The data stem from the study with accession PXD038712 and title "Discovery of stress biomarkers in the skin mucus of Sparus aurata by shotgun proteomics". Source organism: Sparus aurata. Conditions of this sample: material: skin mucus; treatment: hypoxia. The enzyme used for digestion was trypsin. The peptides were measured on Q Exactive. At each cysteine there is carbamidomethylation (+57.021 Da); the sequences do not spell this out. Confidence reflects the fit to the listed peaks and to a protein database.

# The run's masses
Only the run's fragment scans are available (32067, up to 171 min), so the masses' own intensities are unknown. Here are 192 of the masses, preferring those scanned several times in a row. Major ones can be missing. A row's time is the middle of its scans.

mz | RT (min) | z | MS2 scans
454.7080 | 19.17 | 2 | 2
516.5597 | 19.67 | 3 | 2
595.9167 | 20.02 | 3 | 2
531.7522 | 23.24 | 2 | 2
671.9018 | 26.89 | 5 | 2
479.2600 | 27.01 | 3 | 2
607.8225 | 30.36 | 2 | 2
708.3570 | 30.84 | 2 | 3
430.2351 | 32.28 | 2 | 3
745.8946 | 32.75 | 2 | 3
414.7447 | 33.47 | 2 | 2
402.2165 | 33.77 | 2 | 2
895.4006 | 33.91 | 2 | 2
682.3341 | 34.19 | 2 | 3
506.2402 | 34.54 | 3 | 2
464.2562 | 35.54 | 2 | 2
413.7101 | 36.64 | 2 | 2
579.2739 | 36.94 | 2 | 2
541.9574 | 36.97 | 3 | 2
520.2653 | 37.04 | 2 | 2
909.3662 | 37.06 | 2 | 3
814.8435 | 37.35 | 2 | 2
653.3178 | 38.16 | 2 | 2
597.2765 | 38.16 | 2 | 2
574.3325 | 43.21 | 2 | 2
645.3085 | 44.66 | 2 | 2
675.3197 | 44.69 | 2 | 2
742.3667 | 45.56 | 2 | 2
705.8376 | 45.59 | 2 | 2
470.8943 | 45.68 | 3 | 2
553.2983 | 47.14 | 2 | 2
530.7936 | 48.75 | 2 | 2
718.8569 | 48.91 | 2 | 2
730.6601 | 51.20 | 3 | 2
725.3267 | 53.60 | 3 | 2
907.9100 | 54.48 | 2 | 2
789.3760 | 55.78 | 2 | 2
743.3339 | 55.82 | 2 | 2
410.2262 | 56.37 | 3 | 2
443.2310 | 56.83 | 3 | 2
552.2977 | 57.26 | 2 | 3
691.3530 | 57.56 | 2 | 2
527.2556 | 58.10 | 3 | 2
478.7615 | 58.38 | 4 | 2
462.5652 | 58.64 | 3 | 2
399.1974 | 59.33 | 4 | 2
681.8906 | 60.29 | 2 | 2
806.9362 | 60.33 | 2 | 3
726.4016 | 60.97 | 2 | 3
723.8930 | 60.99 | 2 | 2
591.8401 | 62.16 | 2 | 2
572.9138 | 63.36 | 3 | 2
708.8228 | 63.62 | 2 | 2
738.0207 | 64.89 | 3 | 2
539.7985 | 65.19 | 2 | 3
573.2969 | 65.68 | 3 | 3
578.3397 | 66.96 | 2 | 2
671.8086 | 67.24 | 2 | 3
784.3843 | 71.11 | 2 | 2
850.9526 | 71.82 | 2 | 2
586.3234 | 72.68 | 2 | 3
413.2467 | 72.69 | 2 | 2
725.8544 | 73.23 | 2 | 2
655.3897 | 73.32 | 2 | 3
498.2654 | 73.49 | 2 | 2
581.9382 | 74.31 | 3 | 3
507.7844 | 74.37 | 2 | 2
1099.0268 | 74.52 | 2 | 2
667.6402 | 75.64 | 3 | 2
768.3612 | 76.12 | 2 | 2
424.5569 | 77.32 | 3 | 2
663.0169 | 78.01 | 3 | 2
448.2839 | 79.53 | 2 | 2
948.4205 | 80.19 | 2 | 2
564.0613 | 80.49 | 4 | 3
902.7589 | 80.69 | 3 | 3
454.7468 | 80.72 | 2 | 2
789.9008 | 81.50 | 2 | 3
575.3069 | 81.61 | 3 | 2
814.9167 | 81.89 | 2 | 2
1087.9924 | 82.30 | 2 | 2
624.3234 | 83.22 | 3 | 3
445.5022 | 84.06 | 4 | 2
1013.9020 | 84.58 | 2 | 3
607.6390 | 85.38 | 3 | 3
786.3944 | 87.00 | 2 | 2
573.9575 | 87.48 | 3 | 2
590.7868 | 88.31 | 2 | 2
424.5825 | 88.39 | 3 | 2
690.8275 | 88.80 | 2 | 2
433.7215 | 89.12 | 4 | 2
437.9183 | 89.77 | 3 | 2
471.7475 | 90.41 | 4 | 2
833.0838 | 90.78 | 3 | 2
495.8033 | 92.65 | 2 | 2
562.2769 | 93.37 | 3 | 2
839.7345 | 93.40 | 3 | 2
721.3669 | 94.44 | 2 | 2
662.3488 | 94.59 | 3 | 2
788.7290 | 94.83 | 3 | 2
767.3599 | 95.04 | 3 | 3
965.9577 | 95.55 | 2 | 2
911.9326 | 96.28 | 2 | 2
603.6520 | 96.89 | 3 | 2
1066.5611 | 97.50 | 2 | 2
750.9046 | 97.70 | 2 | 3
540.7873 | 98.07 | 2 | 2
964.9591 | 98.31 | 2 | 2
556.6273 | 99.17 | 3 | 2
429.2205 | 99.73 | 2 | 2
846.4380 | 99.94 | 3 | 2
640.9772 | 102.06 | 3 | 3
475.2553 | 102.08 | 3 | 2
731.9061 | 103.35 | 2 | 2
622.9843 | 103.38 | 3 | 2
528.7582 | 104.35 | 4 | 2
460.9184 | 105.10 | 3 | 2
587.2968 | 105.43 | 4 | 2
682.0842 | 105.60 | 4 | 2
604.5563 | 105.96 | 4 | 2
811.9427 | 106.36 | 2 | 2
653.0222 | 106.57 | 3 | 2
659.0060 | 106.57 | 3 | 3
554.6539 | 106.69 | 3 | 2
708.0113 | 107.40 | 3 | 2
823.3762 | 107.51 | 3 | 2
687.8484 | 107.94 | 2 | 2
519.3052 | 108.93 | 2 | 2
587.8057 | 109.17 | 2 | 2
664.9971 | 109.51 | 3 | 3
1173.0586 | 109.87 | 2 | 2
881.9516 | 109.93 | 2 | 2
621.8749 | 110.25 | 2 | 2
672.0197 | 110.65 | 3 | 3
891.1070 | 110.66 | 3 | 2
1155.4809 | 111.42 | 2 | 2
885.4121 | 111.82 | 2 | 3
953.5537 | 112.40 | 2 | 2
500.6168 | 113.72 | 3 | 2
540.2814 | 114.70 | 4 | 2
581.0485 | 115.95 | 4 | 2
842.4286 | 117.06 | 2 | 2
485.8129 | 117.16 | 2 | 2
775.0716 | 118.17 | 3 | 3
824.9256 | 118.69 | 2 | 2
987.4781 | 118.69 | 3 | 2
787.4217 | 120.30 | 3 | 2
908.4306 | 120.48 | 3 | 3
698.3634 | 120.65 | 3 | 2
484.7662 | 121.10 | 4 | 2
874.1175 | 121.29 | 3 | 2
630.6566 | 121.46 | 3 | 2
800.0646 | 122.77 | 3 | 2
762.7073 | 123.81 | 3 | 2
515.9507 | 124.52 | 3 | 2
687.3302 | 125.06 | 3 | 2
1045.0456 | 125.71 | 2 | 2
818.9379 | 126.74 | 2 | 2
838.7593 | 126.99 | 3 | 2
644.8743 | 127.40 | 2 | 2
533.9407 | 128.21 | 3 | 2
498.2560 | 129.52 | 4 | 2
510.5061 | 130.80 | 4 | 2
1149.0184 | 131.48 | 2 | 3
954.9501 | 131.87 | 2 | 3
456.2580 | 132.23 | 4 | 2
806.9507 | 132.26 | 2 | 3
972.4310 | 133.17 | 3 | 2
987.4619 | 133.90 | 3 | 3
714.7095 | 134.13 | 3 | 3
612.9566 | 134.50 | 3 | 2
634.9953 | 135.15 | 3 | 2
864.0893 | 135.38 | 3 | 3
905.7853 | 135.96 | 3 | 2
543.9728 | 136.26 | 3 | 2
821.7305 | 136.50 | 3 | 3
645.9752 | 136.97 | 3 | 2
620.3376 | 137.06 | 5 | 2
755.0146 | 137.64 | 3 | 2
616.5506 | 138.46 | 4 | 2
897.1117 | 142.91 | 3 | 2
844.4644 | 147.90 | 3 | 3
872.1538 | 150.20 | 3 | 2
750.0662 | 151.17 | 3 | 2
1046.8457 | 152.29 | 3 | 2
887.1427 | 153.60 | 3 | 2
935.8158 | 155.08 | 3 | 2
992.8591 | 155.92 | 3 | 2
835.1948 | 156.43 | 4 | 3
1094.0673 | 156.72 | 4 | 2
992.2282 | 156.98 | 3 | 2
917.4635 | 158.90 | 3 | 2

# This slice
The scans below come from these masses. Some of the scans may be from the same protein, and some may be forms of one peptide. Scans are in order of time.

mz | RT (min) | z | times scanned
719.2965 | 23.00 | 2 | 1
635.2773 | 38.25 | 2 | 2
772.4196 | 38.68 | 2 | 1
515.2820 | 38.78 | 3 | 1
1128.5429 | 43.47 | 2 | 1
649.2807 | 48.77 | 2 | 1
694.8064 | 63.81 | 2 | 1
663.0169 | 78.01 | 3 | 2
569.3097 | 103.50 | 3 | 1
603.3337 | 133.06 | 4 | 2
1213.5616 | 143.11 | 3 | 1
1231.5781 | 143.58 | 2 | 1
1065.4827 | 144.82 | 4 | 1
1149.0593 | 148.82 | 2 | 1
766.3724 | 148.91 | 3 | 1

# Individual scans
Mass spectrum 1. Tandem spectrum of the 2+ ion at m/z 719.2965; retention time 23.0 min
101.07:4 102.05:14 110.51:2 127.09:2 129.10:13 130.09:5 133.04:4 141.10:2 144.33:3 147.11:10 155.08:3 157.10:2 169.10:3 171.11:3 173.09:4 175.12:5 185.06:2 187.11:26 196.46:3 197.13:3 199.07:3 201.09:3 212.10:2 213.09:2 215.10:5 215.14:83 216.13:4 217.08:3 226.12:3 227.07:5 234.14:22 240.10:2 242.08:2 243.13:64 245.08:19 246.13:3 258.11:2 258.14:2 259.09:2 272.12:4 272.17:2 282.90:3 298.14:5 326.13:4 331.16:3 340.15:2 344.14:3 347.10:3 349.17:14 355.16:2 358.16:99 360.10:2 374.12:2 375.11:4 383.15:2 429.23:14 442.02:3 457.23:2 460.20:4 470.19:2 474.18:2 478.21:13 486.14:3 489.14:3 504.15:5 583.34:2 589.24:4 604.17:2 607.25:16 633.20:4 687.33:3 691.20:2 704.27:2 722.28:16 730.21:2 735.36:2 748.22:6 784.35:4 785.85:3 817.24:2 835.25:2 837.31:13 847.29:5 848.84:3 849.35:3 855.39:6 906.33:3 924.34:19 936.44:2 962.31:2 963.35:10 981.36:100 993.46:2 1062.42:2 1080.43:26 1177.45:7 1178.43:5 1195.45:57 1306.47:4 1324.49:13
Sequence: IEDVGSDDEEDSK (prob. 99%)
Protein: Heat shock protein 90, alpha (cytosolic), class B member 1 (HSP90AB1, A0A671UEE4)
What each peak is:
m/z 102.05: immonium E
m/z 129.10: y1-H2O
m/z 130.09: y1-NH3
m/z 147.11: y1
m/z 157.10: int. VG
m/z 187.11: int. DV-CO
m/z 215.10: int. DV
m/z 215.14: a2
m/z 216.13: y2-H2O
m/z 217.08: int. ED-CO
m/z 227.07: int. ED-H2O
m/z 234.14: y2
m/z 243.13: b2
m/z 245.08: int. ED
m/z 259.09: int. EE
m/z 272.12: int. DVG
m/z 326.13: int. EDV-H2O
m/z 331.16: y3-H2O
m/z 340.15: b3-H2O
m/z 344.14: int. EDV
m/z 349.17: y3
m/z 358.16: b3
m/z 360.10: int. DDE
m/z 374.12: int. DEE
m/z 375.11: int. GSDD
m/z 429.23: a4
m/z 457.23: b4
m/z 460.20: y4-H2O
m/z 478.21: y4
m/z 489.14: int. DDEE
m/z 589.24: y5-H2O
m/z 607.25: y5
m/z 704.27: y6-H2O
m/z 722.28: y6
m/z 837.31: y7
m/z 906.33: y8-H2O
m/z 924.34: y8
m/z 963.35: y9-H2O
m/z 981.36: y9
m/z 1062.42: y10-H2O
m/z 1080.43: y10
m/z 1177.45: y11-H2O
m/z 1178.43: y11-NH3
m/z 1195.45: y11
m/z 1306.47: y12-H2O
m/z 1324.49: y12

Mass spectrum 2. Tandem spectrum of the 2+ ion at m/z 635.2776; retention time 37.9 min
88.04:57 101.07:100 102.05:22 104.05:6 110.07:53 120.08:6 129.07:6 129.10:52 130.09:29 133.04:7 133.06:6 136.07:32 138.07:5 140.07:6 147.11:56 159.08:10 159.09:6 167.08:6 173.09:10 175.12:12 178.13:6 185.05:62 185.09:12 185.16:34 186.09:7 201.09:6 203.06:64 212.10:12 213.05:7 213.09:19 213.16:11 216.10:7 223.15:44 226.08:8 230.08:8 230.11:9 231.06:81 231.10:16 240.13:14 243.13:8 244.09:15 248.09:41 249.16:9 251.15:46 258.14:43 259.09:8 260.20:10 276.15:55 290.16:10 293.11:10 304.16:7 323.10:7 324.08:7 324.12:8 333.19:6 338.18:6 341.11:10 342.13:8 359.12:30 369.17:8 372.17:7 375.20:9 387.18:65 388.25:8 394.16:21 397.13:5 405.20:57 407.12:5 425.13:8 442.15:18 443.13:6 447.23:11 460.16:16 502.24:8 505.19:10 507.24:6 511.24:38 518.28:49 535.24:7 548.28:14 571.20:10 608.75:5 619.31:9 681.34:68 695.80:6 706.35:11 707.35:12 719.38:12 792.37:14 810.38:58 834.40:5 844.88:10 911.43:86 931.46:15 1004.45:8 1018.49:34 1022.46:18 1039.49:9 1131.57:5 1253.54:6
Sequence: DDQTEYIEEK (prob. 99%)
Protein: Heat shock protein 90, alpha (cytosolic), class B member 1 (HSP90AB1, A0A671UEE4)
What each peak is:
m/z 88.04: a1
m/z 101.07: immonium Q
m/z 102.05: immonium E
m/z 129.10: y1-H2O
m/z 130.09: y1-NH3
m/z 136.07: immonium Y
m/z 147.11: y1
m/z 203.06: a2
m/z 212.10: int. QT-H2O
m/z 213.05: b2-H2O
m/z 213.09: int. TE-H2O
m/z 216.10: int. DQ-CO
m/z 230.11: int. QT
m/z 231.06: b2
m/z 231.10: int. TE
m/z 243.13: int. IE
m/z 244.09: int. DQ
m/z 258.14: y2-H2O
m/z 259.09: int. EE
m/z 276.15: y2
m/z 293.11: int. EY
m/z 341.11: b3-H2O
m/z 359.12: b3
m/z 372.17: int. IEE
m/z 387.18: y3-H2O
m/z 394.16: int. TEY
m/z 405.20: y3
m/z 442.15: b4-H2O
m/z 443.13: b4-NH3
m/z 460.16: b4
m/z 507.24: int. TEYI
m/z 511.24: y8-H2O^2
m/z 518.28: y4
m/z 535.24: int. EYIE
m/z 571.20: b5-H2O
m/z 681.34: y5
m/z 792.37: y6-H2O
m/z 810.38: y6
m/z 911.43: y7
m/z 1022.46: y8-NH3
m/z 1039.49: y8
Likely co-fragmented peptide: HLSPDGQYVPR, 2+, precursor 634.82. Ions: y1 175.12, b2 251.15, b3 338.18, y6 719.38, y7 834.40, y8 931.46, y9 1018.49, y10 1131.57

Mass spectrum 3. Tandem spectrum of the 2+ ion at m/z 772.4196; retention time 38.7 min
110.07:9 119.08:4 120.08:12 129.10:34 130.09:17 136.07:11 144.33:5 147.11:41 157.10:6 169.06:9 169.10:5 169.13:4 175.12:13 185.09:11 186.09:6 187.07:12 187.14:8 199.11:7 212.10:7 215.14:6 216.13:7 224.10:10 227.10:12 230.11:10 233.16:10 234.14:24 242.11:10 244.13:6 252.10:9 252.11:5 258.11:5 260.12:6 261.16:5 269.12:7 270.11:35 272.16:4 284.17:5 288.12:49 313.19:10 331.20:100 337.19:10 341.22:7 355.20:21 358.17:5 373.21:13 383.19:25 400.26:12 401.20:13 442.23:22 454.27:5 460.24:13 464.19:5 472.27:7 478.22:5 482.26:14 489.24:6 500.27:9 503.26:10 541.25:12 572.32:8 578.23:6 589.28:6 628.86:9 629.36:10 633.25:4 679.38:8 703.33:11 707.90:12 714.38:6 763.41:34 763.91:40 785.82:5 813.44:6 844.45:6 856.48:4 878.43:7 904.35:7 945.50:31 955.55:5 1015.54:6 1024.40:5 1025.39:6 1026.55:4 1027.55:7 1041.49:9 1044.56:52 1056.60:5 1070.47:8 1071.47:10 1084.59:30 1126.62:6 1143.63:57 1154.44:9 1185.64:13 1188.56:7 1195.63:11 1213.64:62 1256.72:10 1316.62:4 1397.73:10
Sequence: EGTIVVTRVEEPSK (prob. 99%)
Protein: mannose-1-phosphate guanylyltransferase (GMPPB, A0A671XWE4)
What each peak is:
m/z 129.10: y1-H2O
m/z 130.09: y1-NH3
m/z 147.11: y1
m/z 157.10: int. PS-CO
m/z 169.06: b2-H2O
m/z 185.09: int. PS
m/z 187.07: b2
m/z 187.14: int. TI-CO
m/z 199.11: int. EP-CO
m/z 215.14: int. TI
m/z 216.13: y2-H2O
m/z 227.10: int. EP
m/z 234.14: y2
m/z 260.12: a3
m/z 270.11: b3-H2O
m/z 272.16: int. GTI
m/z 288.12: b3
m/z 313.19: y3-H2O
m/z 331.20: y3
m/z 373.21: a4
m/z 383.19: b4-H2O
m/z 401.20: b4
m/z 442.23: y4-H2O
m/z 460.24: y4
m/z 472.27: a5
m/z 482.26: b5-H2O
m/z 500.27: b5
m/z 572.32: y10^2
m/z 589.28: y5
m/z 628.86: y11^2
m/z 629.36: y11^2 isotope
m/z 679.38: y12^2
m/z 707.90: y13^2
m/z 763.41: p-H2O^2
m/z 763.91: p-H2O^2 isotope
m/z 844.45: y7
m/z 856.48: b8
m/z 945.50: y8
m/z 955.55: b9
m/z 1026.55: y9-H2O
m/z 1044.56: y9
m/z 1056.60: a10
m/z 1084.59: b10
m/z 1143.63: y10
m/z 1185.64: a11
m/z 1195.63: b11-H2O
m/z 1213.64: b11
m/z 1256.72: y11
m/z 1397.73: b13

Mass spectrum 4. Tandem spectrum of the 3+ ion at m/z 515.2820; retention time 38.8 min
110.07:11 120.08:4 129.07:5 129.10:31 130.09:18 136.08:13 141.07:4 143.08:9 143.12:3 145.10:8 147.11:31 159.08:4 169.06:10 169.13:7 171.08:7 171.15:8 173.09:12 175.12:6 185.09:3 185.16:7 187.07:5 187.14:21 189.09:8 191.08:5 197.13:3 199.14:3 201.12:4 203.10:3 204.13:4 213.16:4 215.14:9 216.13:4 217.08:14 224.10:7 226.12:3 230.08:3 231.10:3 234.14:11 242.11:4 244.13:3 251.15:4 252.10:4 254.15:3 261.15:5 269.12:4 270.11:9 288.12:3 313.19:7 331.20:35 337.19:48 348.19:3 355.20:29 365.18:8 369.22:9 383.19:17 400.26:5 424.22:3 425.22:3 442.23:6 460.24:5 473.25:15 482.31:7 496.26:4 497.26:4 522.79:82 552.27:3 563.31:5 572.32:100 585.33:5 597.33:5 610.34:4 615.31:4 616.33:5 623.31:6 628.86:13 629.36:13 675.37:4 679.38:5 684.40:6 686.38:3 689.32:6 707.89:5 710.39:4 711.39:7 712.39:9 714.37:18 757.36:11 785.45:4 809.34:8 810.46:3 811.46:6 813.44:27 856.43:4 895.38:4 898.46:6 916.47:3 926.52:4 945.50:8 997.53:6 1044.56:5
Same neutral mass as scan 3, in a different charge state and at about the same time. Shared peaks include that scan's y3, y4, y8, y9, y10^2, y11^2, y12^2 and y13^2.
Sequence: EGTIVVTRVEEPSK (prob. 99%)
Protein: mannose-1-phosphate guanylyltransferase (GMPPB, A0A671XWE4)
What each peak is:
m/z 129.10: y1-H2O
m/z 130.09: y1-NH3
m/z 147.11: y1
m/z 159.08: a2
m/z 169.06: b2-H2O
m/z 171.15: int. VV-CO
m/z 185.09: int. PS
m/z 185.16: int. IV-CO
m/z 187.07: b2
m/z 187.14: int. TI-CO
m/z 197.13: int. TI-H2O
m/z 199.14: int. VV
m/z 201.12: int. VT
m/z 213.16: int. IV
m/z 215.14: int. TI
m/z 216.13: y2-H2O
m/z 234.14: y2
m/z 270.11: b3-H2O
m/z 288.12: b3
m/z 313.19: y3-H2O
m/z 331.20: y3
m/z 383.19: b4-H2O
m/z 442.23: y4-H2O
m/z 460.24: y4
m/z 473.25: y8^2
m/z 522.79: y9^2
m/z 563.31: y10-H2O^2
m/z 572.32: y10^2
m/z 628.86: y11^2
m/z 629.36: y11^2 isotope
m/z 679.38: y12^2
m/z 707.89: y13^2
m/z 945.50: y8
m/z 1044.56: y9

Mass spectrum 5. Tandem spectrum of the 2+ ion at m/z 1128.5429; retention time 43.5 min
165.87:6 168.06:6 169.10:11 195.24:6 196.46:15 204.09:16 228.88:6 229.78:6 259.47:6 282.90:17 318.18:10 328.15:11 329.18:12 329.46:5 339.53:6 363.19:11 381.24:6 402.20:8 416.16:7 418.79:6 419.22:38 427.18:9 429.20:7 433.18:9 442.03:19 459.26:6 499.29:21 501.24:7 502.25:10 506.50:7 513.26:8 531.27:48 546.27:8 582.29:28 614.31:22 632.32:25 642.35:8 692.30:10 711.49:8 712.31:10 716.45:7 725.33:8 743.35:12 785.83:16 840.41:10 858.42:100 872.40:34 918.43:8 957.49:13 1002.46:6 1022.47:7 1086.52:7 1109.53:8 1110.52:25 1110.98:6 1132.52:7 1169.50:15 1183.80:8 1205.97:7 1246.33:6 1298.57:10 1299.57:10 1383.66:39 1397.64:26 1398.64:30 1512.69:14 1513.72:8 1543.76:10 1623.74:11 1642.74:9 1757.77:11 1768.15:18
Sequence: KAEAVDEEPAEEVPETPASEK selected as M+1 (prob. 90%)
Protein: Nucleolar protein 56 (NOP56, A0A671U415)
What each peak is:
m/z 169.10: int. PA
m/z 328.15: int. PET
m/z 329.18: b3
m/z 363.19: y3
m/z 427.18: int. EEPA
m/z 429.20: int. AEEV
m/z 499.29: b5
m/z 513.26: y5-H2O
m/z 531.27: y5
m/z 614.31: b6
m/z 632.32: y6
m/z 743.35: b7
m/z 840.41: y8-H2O
m/z 858.42: y8
m/z 872.40: b8
m/z 957.49: y9
m/z 1022.47: b10-H2O
m/z 1086.52: y10
m/z 1298.57: b12
m/z 1299.57: b12 isotope
m/z 1383.66: y13
m/z 1397.64: b13
m/z 1398.64: b13 isotope
m/z 1512.69: y14
m/z 1623.74: b15

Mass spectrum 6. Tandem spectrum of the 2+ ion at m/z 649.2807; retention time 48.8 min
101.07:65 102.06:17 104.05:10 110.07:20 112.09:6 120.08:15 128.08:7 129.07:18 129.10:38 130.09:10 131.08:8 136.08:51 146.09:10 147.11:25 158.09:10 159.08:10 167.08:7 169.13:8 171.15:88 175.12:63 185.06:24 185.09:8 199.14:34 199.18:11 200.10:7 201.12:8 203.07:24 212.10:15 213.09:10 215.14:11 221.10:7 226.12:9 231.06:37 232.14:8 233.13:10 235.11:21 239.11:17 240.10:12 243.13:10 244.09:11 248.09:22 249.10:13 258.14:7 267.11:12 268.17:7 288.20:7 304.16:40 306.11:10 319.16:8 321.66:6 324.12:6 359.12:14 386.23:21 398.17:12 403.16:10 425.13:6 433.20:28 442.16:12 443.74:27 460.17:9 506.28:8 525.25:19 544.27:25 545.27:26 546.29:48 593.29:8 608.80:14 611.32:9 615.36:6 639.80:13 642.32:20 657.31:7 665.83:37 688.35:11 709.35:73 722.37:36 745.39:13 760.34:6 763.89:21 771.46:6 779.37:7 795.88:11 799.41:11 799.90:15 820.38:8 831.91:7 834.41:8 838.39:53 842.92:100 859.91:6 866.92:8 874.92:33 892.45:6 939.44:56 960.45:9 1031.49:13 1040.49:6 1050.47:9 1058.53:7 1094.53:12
Sequence: DDQTEYLEER (prob. 99%)
Protein: a variant or close relative of Heat shock protein 90, alpha (cytosolic), class B member 1 (HSP90AB1, A0A671UEE4)
What each peak is:
m/z 101.07: immonium Q
m/z 102.06: immonium E
m/z 112.09: immonium R-NH3
m/z 136.08: immonium Y
m/z 158.09: y1-NH3
m/z 175.12: y1
m/z 203.07: a2
m/z 231.06: b2
m/z 304.16: y2
m/z 359.12: b3
m/z 433.20: y3
m/z 442.16: b4-H2O
m/z 460.17: b4
m/z 525.25: y8-H2O^2
m/z 546.29: y4
m/z 709.35: y5
m/z 820.38: y6-H2O
m/z 838.39: y6
m/z 939.44: y7
m/z 1050.47: y8-NH3

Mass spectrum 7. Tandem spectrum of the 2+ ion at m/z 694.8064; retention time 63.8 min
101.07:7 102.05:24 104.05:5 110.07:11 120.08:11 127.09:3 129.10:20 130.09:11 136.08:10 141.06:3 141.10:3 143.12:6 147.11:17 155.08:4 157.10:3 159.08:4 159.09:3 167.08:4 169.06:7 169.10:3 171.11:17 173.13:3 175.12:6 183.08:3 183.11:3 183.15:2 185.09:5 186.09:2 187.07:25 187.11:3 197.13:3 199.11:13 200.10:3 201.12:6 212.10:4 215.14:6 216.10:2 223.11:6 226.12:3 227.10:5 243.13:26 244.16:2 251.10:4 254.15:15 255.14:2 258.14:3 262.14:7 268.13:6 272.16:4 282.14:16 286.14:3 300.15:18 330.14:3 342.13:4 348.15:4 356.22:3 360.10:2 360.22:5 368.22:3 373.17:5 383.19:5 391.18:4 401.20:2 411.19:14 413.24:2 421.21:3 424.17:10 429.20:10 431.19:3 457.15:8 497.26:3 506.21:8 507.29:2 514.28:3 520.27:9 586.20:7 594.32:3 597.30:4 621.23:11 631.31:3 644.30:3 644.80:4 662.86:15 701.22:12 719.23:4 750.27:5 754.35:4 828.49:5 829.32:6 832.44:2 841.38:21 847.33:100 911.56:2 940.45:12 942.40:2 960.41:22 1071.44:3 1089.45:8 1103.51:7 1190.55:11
Sequence: EGLELPEDDDEK (prob. 45%); or EGLELPEDDEDK (prob. 45%)
The evidence is split between these peptides.
What each peak is, assuming the first:
m/z 102.05: a1
m/z 129.10: y1-H2O
m/z 130.09: y1-NH3
m/z 143.12: int. GL-CO
m/z 147.11: y1
m/z 159.08: a2
m/z 169.06: b2-H2O
m/z 171.11: int. GL
m/z 187.07: b2
m/z 199.11: int. PE-CO
m/z 215.14: int. LE-CO
m/z 227.10: int. PE
m/z 243.13: int. LE
m/z 258.14: y2-H2O
m/z 272.16: a3
m/z 282.14: b3-H2O
m/z 300.15: b3
m/z 342.13: int. PED
m/z 356.22: int. LEL
m/z 360.10: int. EDD
m/z 373.17: y3-H2O
m/z 391.18: y3
m/z 401.20: a4
m/z 411.19: b4-H2O
m/z 413.24: int. GLEL
m/z 424.17: y7^2
m/z 429.20: b4
m/z 457.15: int. PEDD
m/z 506.21: y4
m/z 621.23: y5
m/z 701.22: int. PEDDDE
m/z 750.27: y6
m/z 829.32: y7-H2O
m/z 847.33: y7
m/z 942.40: y8-H2O
m/z 960.41: y8
m/z 1071.44: y9-H2O
m/z 1089.45: y9

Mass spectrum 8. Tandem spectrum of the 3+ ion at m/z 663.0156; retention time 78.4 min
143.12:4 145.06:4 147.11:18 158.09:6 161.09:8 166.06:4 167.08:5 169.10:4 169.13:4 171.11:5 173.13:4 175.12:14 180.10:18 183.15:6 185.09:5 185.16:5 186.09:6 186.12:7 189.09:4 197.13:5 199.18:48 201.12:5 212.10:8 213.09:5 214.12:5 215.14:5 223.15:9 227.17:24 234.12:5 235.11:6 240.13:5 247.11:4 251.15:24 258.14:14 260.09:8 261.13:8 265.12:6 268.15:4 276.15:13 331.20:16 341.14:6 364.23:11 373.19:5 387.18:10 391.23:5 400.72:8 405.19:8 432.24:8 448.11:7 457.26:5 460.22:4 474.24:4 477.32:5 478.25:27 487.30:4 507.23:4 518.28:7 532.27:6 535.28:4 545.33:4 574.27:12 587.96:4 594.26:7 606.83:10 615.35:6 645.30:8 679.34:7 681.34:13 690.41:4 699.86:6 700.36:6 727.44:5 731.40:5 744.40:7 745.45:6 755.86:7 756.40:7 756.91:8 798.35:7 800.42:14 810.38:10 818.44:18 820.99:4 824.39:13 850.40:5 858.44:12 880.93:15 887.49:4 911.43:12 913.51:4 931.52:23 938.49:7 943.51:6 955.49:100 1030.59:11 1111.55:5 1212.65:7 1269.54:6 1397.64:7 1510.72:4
Relative to scan 2, the neutral mass is about 717.48 Da heavier. The peaks in common include scan 2's y1, y2, y3, y4, y5, y6 and y7.
Sequence: IILHLKDDQTEYIEEK (prob. 99%)
Protein: Heat shock protein 90, alpha (cytosolic), class B member 1 (HSP90AB1, A0A671UEE4)
What each peak is:
m/z 147.11: y1
m/z 199.18: a2
m/z 227.17: b2
m/z 258.14: y2-H2O
m/z 276.15: y2
m/z 364.23: int. ILH
m/z 387.18: y3-H2O
m/z 405.19: y3
m/z 477.32: b4
m/z 518.28: y4
m/z 681.34: y5
m/z 755.86: y12^2
m/z 810.38: y6
m/z 824.39: y13^2
m/z 880.93: y14^2
m/z 911.43: y7
m/z 931.52: b8-NH3
m/z 1269.54: y10
m/z 1397.64: y11
m/z 1510.72: y12

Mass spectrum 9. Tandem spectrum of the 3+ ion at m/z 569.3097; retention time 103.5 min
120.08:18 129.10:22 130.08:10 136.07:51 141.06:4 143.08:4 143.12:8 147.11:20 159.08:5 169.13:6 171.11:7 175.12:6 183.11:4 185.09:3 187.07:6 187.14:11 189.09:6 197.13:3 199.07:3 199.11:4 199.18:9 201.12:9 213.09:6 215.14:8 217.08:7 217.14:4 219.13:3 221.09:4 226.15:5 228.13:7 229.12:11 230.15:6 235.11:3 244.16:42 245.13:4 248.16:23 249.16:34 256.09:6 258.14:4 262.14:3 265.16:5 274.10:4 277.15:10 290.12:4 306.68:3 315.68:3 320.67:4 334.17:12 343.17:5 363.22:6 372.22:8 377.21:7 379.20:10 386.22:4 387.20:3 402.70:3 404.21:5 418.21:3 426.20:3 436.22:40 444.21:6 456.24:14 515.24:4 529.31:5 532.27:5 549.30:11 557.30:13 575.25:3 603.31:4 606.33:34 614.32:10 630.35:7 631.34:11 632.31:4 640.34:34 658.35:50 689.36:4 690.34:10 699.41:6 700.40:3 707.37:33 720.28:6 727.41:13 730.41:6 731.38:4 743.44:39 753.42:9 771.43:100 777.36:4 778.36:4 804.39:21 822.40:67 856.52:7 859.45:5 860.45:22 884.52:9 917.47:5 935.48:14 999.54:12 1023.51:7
Sequence: ADRTLTLIDTGIGMTK (prob. 99%)
Protein: Heat shock protein 90, alpha (cytosolic), class B member 1 (HSP90AB1, A0A671UEE4)
What each peak is:
m/z 129.10: y1-H2O
m/z 130.08: y1-NH3
m/z 143.12: int. GI-CO
m/z 147.11: y1
m/z 159.08: a2
m/z 171.11: int. GI
m/z 187.07: b2
m/z 187.14: int. TL-CO
m/z 189.09: int. DT-CO
m/z 197.13: int. TL-H2O
m/z 199.07: int. DT-H2O
m/z 201.12: int. ID-CO
m/z 215.14: int. TL
m/z 217.08: int. DT
m/z 228.13: int. GIG
m/z 229.12: int. ID
m/z 230.15: y2-H2O
m/z 248.16: y2
m/z 256.09: int. DTG-H2O
m/z 274.10: int. DTG
m/z 290.12: int. GMT
m/z 320.67: b6-H2O^2
m/z 343.17: b3
m/z 377.21: b7-H2O^2
m/z 379.20: y3
m/z 386.22: b7^2
m/z 402.70: y8-H2O^2
m/z 418.21: y4-H2O
m/z 436.22: y4
m/z 529.31: a5
m/z 549.30: y5
m/z 557.30: b5
m/z 606.33: y6
m/z 630.35: a6
m/z 640.34: b6-H2O
m/z 658.35: b6
m/z 689.36: y7-H2O
m/z 690.34: y7-NH3
m/z 707.37: y7
m/z 743.44: a7
m/z 753.42: b7-H2O
m/z 771.43: b7
m/z 804.39: y8-H2O
m/z 822.40: y8
m/z 856.52: a8
m/z 884.52: b8
m/z 917.47: y9-H2O
m/z 935.48: y9
m/z 999.54: b9
Likely co-fragmented peptide: IYGISFPDPK, 2+, precursor 568.80. Ions: y2 244.16, b2 277.15, b3 334.17, y4 456.24, y5 603.31, y8 860.45, y9 1023.51

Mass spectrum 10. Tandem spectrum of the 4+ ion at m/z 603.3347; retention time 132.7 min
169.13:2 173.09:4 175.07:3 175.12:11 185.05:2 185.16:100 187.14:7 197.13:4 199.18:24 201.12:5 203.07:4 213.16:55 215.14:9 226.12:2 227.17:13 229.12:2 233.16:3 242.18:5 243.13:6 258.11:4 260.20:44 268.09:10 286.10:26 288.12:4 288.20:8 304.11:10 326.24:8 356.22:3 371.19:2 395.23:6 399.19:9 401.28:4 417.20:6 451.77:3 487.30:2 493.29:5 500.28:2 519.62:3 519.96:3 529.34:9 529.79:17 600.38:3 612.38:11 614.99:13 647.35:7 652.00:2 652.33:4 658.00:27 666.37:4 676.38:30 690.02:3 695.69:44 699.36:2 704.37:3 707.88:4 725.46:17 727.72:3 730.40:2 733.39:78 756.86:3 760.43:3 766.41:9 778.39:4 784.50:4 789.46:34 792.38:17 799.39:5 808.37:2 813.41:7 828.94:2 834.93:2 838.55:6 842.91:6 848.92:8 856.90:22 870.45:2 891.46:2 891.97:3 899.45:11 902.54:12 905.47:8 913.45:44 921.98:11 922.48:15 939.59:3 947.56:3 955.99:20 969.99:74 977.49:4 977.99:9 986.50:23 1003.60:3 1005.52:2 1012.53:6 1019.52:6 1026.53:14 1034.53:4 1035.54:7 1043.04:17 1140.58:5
Sequence: LVILEGELERAEERAEIAELK (prob. 90%)
Protein: Tropomyosin 4b (tpm4b, A0A671YYI6)
What each peak is:
m/z 185.16: a2
m/z 199.18: int. IL-CO
m/z 213.16: b2
m/z 215.14: int. LE-CO
m/z 227.17: int. IL
m/z 242.18: y2-H2O
m/z 243.13: int. LE
m/z 260.20: y2
m/z 326.24: b3
m/z 356.22: int. ILE
m/z 529.79: y9^2
m/z 614.99: y16^3
m/z 658.00: y17^3
m/z 695.69: y18^3
m/z 707.88: y12^2
m/z 733.39: y19^3
m/z 766.41: y20^3
m/z 828.94: y14^2
m/z 921.98: y16^2
m/z 922.48: y16^2 isotope
m/z 977.49: y17-H2O^2
m/z 977.99: y17-NH3^2
m/z 986.50: y17^2
m/z 1034.53: y18-NH3^2
m/z 1043.04: y18^2

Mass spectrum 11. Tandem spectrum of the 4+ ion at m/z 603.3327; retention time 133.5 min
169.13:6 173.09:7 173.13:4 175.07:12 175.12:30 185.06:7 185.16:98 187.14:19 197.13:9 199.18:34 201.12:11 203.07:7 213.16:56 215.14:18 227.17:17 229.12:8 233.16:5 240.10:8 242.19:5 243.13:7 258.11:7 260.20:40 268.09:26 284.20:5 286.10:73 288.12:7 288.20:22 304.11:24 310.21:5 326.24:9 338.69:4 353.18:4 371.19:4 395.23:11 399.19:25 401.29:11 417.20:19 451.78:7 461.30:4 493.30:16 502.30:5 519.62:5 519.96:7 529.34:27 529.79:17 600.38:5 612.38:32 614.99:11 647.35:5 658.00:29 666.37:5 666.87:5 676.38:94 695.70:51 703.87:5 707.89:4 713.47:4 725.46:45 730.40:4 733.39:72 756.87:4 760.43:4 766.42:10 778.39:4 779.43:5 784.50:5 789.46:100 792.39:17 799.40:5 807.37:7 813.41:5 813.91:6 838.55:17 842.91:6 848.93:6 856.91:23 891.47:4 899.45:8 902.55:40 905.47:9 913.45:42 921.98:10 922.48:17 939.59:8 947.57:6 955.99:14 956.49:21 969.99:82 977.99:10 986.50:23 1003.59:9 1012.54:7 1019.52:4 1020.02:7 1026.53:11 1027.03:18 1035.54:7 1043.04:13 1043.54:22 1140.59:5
Same precursor as scan 10. The peaks in common include scan 10's y16^2, y16^3, y17^2, y17^3, y18^2, y18^3, y19^3 and y20^3.
Sequence: LVILEGELERAEERAEIAELK (prob. 90%)
Protein: Tropomyosin 4b (tpm4b, A0A671YYI6)
What each peak is:
m/z 185.16: a2
m/z 213.16: b2
m/z 242.19: y2-H2O
m/z 260.20: y2
m/z 326.24: b3
m/z 529.79: y9^2
m/z 614.99: y16^3
m/z 658.00: y17^3
m/z 695.70: y18^3
m/z 707.89: y12^2
m/z 733.39: y19^3
m/z 766.42: y20^3
m/z 921.98: y16^2
m/z 922.48: y16^2 isotope
m/z 977.99: y17-NH3^2
m/z 986.50: y17^2
m/z 1043.04: y18^2
m/z 1043.54: y18^2 isotope

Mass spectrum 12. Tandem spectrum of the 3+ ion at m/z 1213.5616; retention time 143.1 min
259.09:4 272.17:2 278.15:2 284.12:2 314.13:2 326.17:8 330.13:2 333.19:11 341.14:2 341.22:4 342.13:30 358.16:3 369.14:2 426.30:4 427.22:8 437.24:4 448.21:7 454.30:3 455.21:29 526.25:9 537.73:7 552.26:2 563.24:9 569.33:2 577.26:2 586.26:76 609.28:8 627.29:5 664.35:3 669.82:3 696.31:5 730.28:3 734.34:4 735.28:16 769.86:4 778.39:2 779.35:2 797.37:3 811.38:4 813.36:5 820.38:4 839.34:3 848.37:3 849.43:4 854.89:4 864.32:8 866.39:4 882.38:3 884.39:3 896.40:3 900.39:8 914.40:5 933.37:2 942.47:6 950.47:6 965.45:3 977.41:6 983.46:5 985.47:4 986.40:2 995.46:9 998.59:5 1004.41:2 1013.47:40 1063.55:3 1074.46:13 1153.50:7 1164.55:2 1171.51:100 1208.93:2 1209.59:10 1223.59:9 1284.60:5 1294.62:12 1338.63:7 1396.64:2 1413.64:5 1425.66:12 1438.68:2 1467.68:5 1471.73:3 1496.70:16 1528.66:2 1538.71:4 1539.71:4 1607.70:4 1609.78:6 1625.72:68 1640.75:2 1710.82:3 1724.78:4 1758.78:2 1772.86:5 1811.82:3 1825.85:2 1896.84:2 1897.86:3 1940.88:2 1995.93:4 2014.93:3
Sequence: LGLGIDDDDVPVEEATSTSVPDEIPPLEGDDDASR (prob. 99%)
Protein: Heat shock protein 90, alpha (cytosolic), class B member 1 (HSP90AB1, A0A671UEE4)
What each peak is:
m/z 259.09: int. EE
m/z 326.17: int. PVE
m/z 330.13: int. DDV
m/z 333.19: y3
m/z 341.22: b4
m/z 342.13: int. PDE
m/z 358.16: int. VEE
m/z 426.30: a5
m/z 437.24: int. EIPP
m/z 448.21: y4
m/z 454.30: b5
m/z 455.21: int. PVEE
m/z 526.25: int. PVEEA
m/z 537.73: y10^2
m/z 552.26: int. PDEIP
m/z 563.24: y5
m/z 569.33: b6
m/z 577.26: y11-H2O^2
m/z 586.26: y11^2
m/z 609.28: int. PPLEGD
m/z 627.29: int. PVEEAT
m/z 735.28: y7
m/z 813.36: y15^2
m/z 864.32: y8
m/z 896.40: b9-H2O
m/z 914.40: b9
m/z 977.41: y9
m/z 985.47: a10
m/z 995.46: b10-H2O
m/z 1013.47: b10
m/z 1074.46: y10
m/z 1153.50: y11-H2O
m/z 1171.51: y11
m/z 1209.59: b12
m/z 1284.60: y12
m/z 1338.63: b13
m/z 1413.64: y13
m/z 1467.68: b14
m/z 1528.66: y14
m/z 1538.71: b15
m/z 1539.71: b15 isotope
m/z 1607.70: y15-H2O
m/z 1625.72: y15
m/z 1724.78: y16
m/z 1811.82: y17
m/z 1896.84: b19-H2O
m/z 1897.86: b19-H2O isotope
m/z 1995.93: b20-H2O

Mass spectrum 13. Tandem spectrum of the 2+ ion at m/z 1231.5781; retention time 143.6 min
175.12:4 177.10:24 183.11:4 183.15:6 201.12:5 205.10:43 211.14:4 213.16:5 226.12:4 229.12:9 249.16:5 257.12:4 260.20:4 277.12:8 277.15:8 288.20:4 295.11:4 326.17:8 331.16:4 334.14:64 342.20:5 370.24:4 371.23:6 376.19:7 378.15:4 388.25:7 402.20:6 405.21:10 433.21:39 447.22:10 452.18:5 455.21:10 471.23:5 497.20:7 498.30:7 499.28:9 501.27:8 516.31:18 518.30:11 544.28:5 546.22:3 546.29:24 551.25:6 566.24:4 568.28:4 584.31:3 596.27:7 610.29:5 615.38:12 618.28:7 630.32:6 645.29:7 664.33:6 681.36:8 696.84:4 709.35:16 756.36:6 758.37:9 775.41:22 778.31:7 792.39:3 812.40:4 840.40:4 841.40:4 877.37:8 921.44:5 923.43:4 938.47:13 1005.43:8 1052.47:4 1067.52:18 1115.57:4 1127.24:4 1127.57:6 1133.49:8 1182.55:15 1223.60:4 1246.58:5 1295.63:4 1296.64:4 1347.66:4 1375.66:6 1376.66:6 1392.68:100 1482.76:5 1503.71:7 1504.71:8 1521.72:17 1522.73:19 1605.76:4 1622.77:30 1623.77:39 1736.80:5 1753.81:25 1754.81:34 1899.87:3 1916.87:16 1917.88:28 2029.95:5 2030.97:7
Sequence: GFEVLYMTEPIDEYCVQQLK (prob. 90%)
Protein: Heat shock protein 90, alpha (cytosolic), class B member 1 (HSP90AB1, A0A671UEE4)
What each peak is:
m/z 177.10: a2
m/z 183.15: int. PI-CO
m/z 201.12: int. EV-CO
m/z 205.10: b2
m/z 211.14: int. PI
m/z 213.16: int. VL
m/z 229.12: int. EV
m/z 249.16: int. LY-CO
m/z 257.12: int. QQ
m/z 260.20: y2
m/z 277.12: int. FE
m/z 277.15: int. LY
m/z 295.11: int. YM
m/z 326.17: int. PID
m/z 334.14: b3
m/z 342.20: int. EVL
m/z 370.24: y3-H2O
m/z 371.23: y3-NH3
m/z 376.19: int. FEV
m/z 388.25: y3
m/z 405.21: a4
m/z 433.21: b4
m/z 455.21: int. EPID
m/z 498.30: y4-H2O
m/z 499.28: y4-NH3
m/z 516.31: y4
m/z 518.30: a5
m/z 546.29: b5
m/z 615.38: y5
m/z 618.28: int. PIDEY
m/z 681.36: a6
m/z 696.84: y11^2
m/z 709.35: b6
m/z 775.41: y6
m/z 778.31: int. PIDEYC
m/z 812.40: a7
m/z 840.40: b7
m/z 923.43: b8-H2O
m/z 938.47: y7
m/z 1052.47: b9-H2O
m/z 1067.52: y8
m/z 1182.55: y9
m/z 1295.63: y10
m/z 1296.64: y10 isotope
m/z 1375.66: y11-NH3
m/z 1376.66: y11-NH3 isotope
m/z 1392.68: y11
m/z 1503.71: y12-H2O
m/z 1504.71: y12-H2O isotope
m/z 1521.72: y12
m/z 1522.73: y12 isotope
m/z 1605.76: y13-NH3
m/z 1622.77: y13
m/z 1623.77: y13 isotope
m/z 1736.80: y14-NH3
m/z 1753.81: y14
m/z 1754.81: y14 isotope
m/z 1916.87: y15
m/z 1917.88: y15 isotope
m/z 2029.95: y16
m/z 2030.97: y16 isotope

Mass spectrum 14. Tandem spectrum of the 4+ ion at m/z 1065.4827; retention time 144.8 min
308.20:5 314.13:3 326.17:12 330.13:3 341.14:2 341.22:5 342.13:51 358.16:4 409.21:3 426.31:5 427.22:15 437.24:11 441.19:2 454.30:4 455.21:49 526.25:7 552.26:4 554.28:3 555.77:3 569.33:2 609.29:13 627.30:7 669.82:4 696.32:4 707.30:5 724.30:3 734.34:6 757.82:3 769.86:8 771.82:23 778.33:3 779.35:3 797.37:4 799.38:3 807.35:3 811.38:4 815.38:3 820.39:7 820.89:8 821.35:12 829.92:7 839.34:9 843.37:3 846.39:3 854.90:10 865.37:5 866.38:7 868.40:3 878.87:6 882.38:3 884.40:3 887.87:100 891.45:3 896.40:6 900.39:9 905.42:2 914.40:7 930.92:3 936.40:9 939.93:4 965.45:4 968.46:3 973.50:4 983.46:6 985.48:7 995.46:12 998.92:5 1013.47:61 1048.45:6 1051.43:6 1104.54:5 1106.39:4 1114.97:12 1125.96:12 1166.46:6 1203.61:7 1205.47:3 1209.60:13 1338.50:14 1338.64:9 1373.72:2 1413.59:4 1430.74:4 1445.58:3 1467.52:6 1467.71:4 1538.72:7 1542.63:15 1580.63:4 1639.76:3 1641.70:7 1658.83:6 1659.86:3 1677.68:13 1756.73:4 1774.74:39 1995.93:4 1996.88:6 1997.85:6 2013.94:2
Sequence: LGLGIDDDDVPVEEATSTSVP[+15.9949]DEIPPLEGDDDASRMEEVD selected as M+1 (prob. 99%)
Protein: Heat shock protein 90, alpha (cytosolic), class B member 1 (HSP90AB1, A0A671UEE4)
What each peak is:
m/z 308.20: int. IPP
m/z 326.17: int. PVE
m/z 330.13: int. DDV
m/z 341.22: b4
m/z 358.16: int. VEE
m/z 426.31: a5
m/z 437.24: int. EIPP
m/z 454.30: b5
m/z 455.21: int. PVEE
m/z 526.25: int. PVEEA
m/z 569.33: b6
m/z 609.29: int. PPLEGD
m/z 627.30: int. PVEEAT
m/z 778.33: y6
m/z 799.38: b8
m/z 839.34: y15^2
m/z 865.37: y7
m/z 878.87: y16-H2O^2
m/z 887.87: y16^2
m/z 896.40: b9-H2O
m/z 914.40: b9
m/z 936.40: y8
m/z 985.48: a10
m/z 995.46: b10-H2O
m/z 1013.47: b10
m/z 1051.43: y9
m/z 1166.46: y10
m/z 1209.60: b12
m/z 1338.50: y12
m/z 1338.64: b13
m/z 1538.72: b15
m/z 1580.63: y14
m/z 1639.76: b16
m/z 1677.68: y15
m/z 1756.73: y16-H2O
m/z 1774.74: y16
m/z 1995.93: b20-H2O
m/z 2013.94: b20

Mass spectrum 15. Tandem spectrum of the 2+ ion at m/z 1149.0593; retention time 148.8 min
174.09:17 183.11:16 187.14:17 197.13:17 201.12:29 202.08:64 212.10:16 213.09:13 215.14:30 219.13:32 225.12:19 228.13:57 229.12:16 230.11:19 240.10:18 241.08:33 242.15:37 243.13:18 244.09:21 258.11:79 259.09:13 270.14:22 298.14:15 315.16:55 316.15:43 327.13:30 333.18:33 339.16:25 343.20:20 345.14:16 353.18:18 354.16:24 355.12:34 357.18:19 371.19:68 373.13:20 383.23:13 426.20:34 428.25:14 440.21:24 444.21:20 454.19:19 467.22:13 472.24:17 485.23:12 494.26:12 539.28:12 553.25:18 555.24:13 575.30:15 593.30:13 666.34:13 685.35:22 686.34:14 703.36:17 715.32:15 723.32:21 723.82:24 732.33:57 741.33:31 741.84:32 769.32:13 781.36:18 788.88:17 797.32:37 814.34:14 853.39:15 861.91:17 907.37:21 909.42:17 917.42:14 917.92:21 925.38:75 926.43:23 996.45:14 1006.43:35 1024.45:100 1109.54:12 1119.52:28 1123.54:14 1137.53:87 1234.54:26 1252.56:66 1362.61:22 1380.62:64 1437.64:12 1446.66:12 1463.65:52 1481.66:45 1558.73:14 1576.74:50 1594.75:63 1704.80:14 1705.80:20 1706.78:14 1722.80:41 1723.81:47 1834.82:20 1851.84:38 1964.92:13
Sequence: EENVGMHQVLDQTLQELNSL (prob. 99%)
Protein: Tropomyosin 4b (tpm4b, A0A671YYI6)
What each peak is:
m/z 174.09: int. NS-CO
m/z 187.14: int. TL-CO
m/z 197.13: int. TL-H2O
m/z 201.12: y2-H2O
m/z 202.08: int. NS
m/z 212.10: int. QT-H2O
m/z 215.14: int. TL
m/z 219.13: y2
m/z 225.12: int. EL-H2O
m/z 228.13: int. QV
m/z 229.12: int. LD
m/z 230.11: int. QT
m/z 240.10: int. QE-H2O
m/z 241.08: b2-H2O
m/z 242.15: int. LQ
m/z 243.13: int. EL
m/z 244.09: int. EN
m/z 258.11: int. QE
m/z 259.09: b2
m/z 315.16: y3-H2O
m/z 316.15: y3-NH3
m/z 333.18: y3
m/z 343.20: int. QTL
m/z 345.14: a3
m/z 353.18: int. LQE-H2O
m/z 355.12: b3-H2O
m/z 357.18: int. LDQ
m/z 371.19: int. LQE
m/z 373.13: b3
m/z 428.25: y4-H2O
m/z 444.21: int. ELNS
m/z 454.19: b4-H2O
m/z 472.24: int. TLQE
m/z 485.23: int. QELN
m/z 575.30: y5
m/z 685.35: y6-H2O
m/z 686.34: y6-NH3
m/z 703.36: y6
m/z 732.33: b13-H2O^2
m/z 741.33: b13^2
m/z 741.84: b13^2 isotope
m/z 769.32: a7
m/z 788.88: b14-H2O^2
m/z 797.32: b7
m/z 853.39: b15-NH3^2
m/z 861.91: b15^2
m/z 907.37: b8-H2O
m/z 917.42: b16-H2O^2
m/z 917.92: b16-H2O^2 isotope
m/z 925.38: b8
m/z 926.43: b16^2
m/z 996.45: a9
m/z 1006.43: b9-H2O
m/z 1024.45: b9
m/z 1109.54: a10
m/z 1119.52: b10-H2O
m/z 1137.53: b10
m/z 1234.54: b11-H2O
m/z 1252.56: b11
m/z 1362.61: b12-H2O
m/z 1380.62: b12
m/z 1463.65: b13-H2O
m/z 1481.66: b13
m/z 1576.74: b14-H2O
m/z 1594.75: b14
m/z 1704.80: b15-H2O
m/z 1705.80: b15-H2O isotope
m/z 1722.80: b15
m/z 1723.81: b15 isotope
m/z 1834.82: b16-NH3
m/z 1851.84: b16
m/z 1964.92: b17

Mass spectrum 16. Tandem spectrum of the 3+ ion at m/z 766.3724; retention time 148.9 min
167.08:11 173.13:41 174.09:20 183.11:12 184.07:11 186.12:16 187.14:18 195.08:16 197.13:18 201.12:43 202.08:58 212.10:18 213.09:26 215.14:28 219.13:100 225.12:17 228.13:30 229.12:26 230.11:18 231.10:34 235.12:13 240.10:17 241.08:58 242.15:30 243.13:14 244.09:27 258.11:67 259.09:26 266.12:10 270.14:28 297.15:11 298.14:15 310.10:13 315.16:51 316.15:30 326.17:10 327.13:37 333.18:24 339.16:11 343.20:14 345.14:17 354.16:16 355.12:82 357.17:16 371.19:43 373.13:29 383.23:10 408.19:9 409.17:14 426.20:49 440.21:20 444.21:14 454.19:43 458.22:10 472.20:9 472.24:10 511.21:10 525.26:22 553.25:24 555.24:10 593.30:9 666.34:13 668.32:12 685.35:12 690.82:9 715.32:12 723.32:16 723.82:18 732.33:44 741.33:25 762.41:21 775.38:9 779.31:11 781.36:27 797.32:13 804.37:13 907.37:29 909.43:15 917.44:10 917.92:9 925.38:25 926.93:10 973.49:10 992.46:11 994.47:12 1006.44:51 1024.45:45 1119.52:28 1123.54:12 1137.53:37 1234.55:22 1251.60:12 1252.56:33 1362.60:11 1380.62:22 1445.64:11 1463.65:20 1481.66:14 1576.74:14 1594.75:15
Same neutral mass as scan 15, in a different charge state and at about the same time. Recurring here: that scan's b10, b11, b12, b13, b13^2, b14, y2 and y3.
Sequence: EENVGMHQVLDQTLQELNSL (prob. 99%)
Protein: Tropomyosin 4b (tpm4b, A0A671YYI6)
What each peak is:
m/z 174.09: int. NS-CO
m/z 184.07: int. NS-H2O
m/z 187.14: int. TL-CO
m/z 197.13: int. TL-H2O
m/z 201.12: y2-H2O
m/z 202.08: int. NS
m/z 212.10: int. QT-H2O
m/z 215.14: int. TL
m/z 219.13: y2
m/z 225.12: int. EL-H2O
m/z 228.13: int. QV
m/z 229.12: int. LD
m/z 230.11: int. QT
m/z 231.10: a2
m/z 240.10: int. QE-H2O
m/z 241.08: b2-H2O
m/z 242.15: int. LQ
m/z 243.13: int. EL
m/z 244.09: int. EN
m/z 258.11: int. QE
m/z 259.09: b2
m/z 266.12: int. HQ
m/z 315.16: y3-H2O
m/z 316.15: y3-NH3
m/z 333.18: y3
m/z 343.20: int. QTL
m/z 345.14: a3
m/z 355.12: b3-H2O
m/z 357.17: int. LDQ
m/z 371.19: int. LQE
m/z 373.13: b3
m/z 444.21: a4
m/z 454.19: b4-H2O
m/z 458.22: int. LDQT
m/z 472.20: b4
m/z 472.24: int. TLQE
m/z 511.21: b5-H2O
m/z 685.35: y6-H2O
m/z 732.33: b13-H2O^2
m/z 741.33: b13^2
m/z 779.31: b7-H2O
m/z 797.32: b7
m/z 907.37: b8-H2O
m/z 917.92: b16-NH3^2
m/z 925.38: b8
m/z 1006.44: b9-H2O
m/z 1024.45: b9
m/z 1119.52: b10-H2O
m/z 1137.53: b10
m/z 1234.55: b11-H2O
m/z 1252.56: b11
m/z 1362.60: b12-H2O
m/z 1380.62: b12
m/z 1463.65: b13-H2O
m/z 1481.66: b13
m/z 1576.74: b14-H2O
m/z 1594.75: b14

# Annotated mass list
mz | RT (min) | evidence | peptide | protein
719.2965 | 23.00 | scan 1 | IEDVGSDDEEDSK | HSP90AB1
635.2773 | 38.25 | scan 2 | DDQTEYIEEK | HSP90AB1
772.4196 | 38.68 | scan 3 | EGTIVVTRVEEPSK | GMPPB
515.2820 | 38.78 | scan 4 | EGTIVVTRVEEPSK | GMPPB
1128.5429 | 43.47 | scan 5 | KAEAVDEEPAEEVPETPASEK selected as M+1 | NOP56
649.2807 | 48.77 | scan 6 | DDQTEYLEER | a variant or close relative of HSP90AB1
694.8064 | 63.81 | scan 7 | EGLELPEDDDEK (only a guess) | -
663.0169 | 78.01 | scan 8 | IILHLKDDQTEYIEEK | HSP90AB1
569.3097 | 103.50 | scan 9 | ADRTLTLIDTGIGMTK | HSP90AB1
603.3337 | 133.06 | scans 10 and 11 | LVILEGELERAEERAEIAELK | tpm4b
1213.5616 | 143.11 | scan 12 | LGLGIDDDDVPVEEATSTSVPDEIPPLEGDDDASR | HSP90AB1
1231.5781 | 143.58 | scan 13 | GFEVLYMTEPIDEYCVQQLK | HSP90AB1
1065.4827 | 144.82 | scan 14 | LGLGIDDDDVPVEEATSTSVP[+15.9949]DEIPPLEGDDDASRMEEVD selected as M+1 | HSP90AB1
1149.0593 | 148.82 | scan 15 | EENVGMHQVLDQTLQELNSL | tpm4b
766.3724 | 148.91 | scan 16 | EENVGMHQVLDQTLQELNSL | tpm4b

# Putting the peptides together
- Scans 1, 2, 6, 8, 9, 12, 13 and 14: 8 peptides of Heat shock protein 90, alpha (cytosolic), class B member 1 (HSP90AB1, A0A671UEE4) or of its close relatives.
- Scans 10, 11, 15 and 16: 2 peptides of Tropomyosin 4b (tpm4b, A0A671YYI6). These scans cover residues 169-189 and 265-284 of its 284 residues.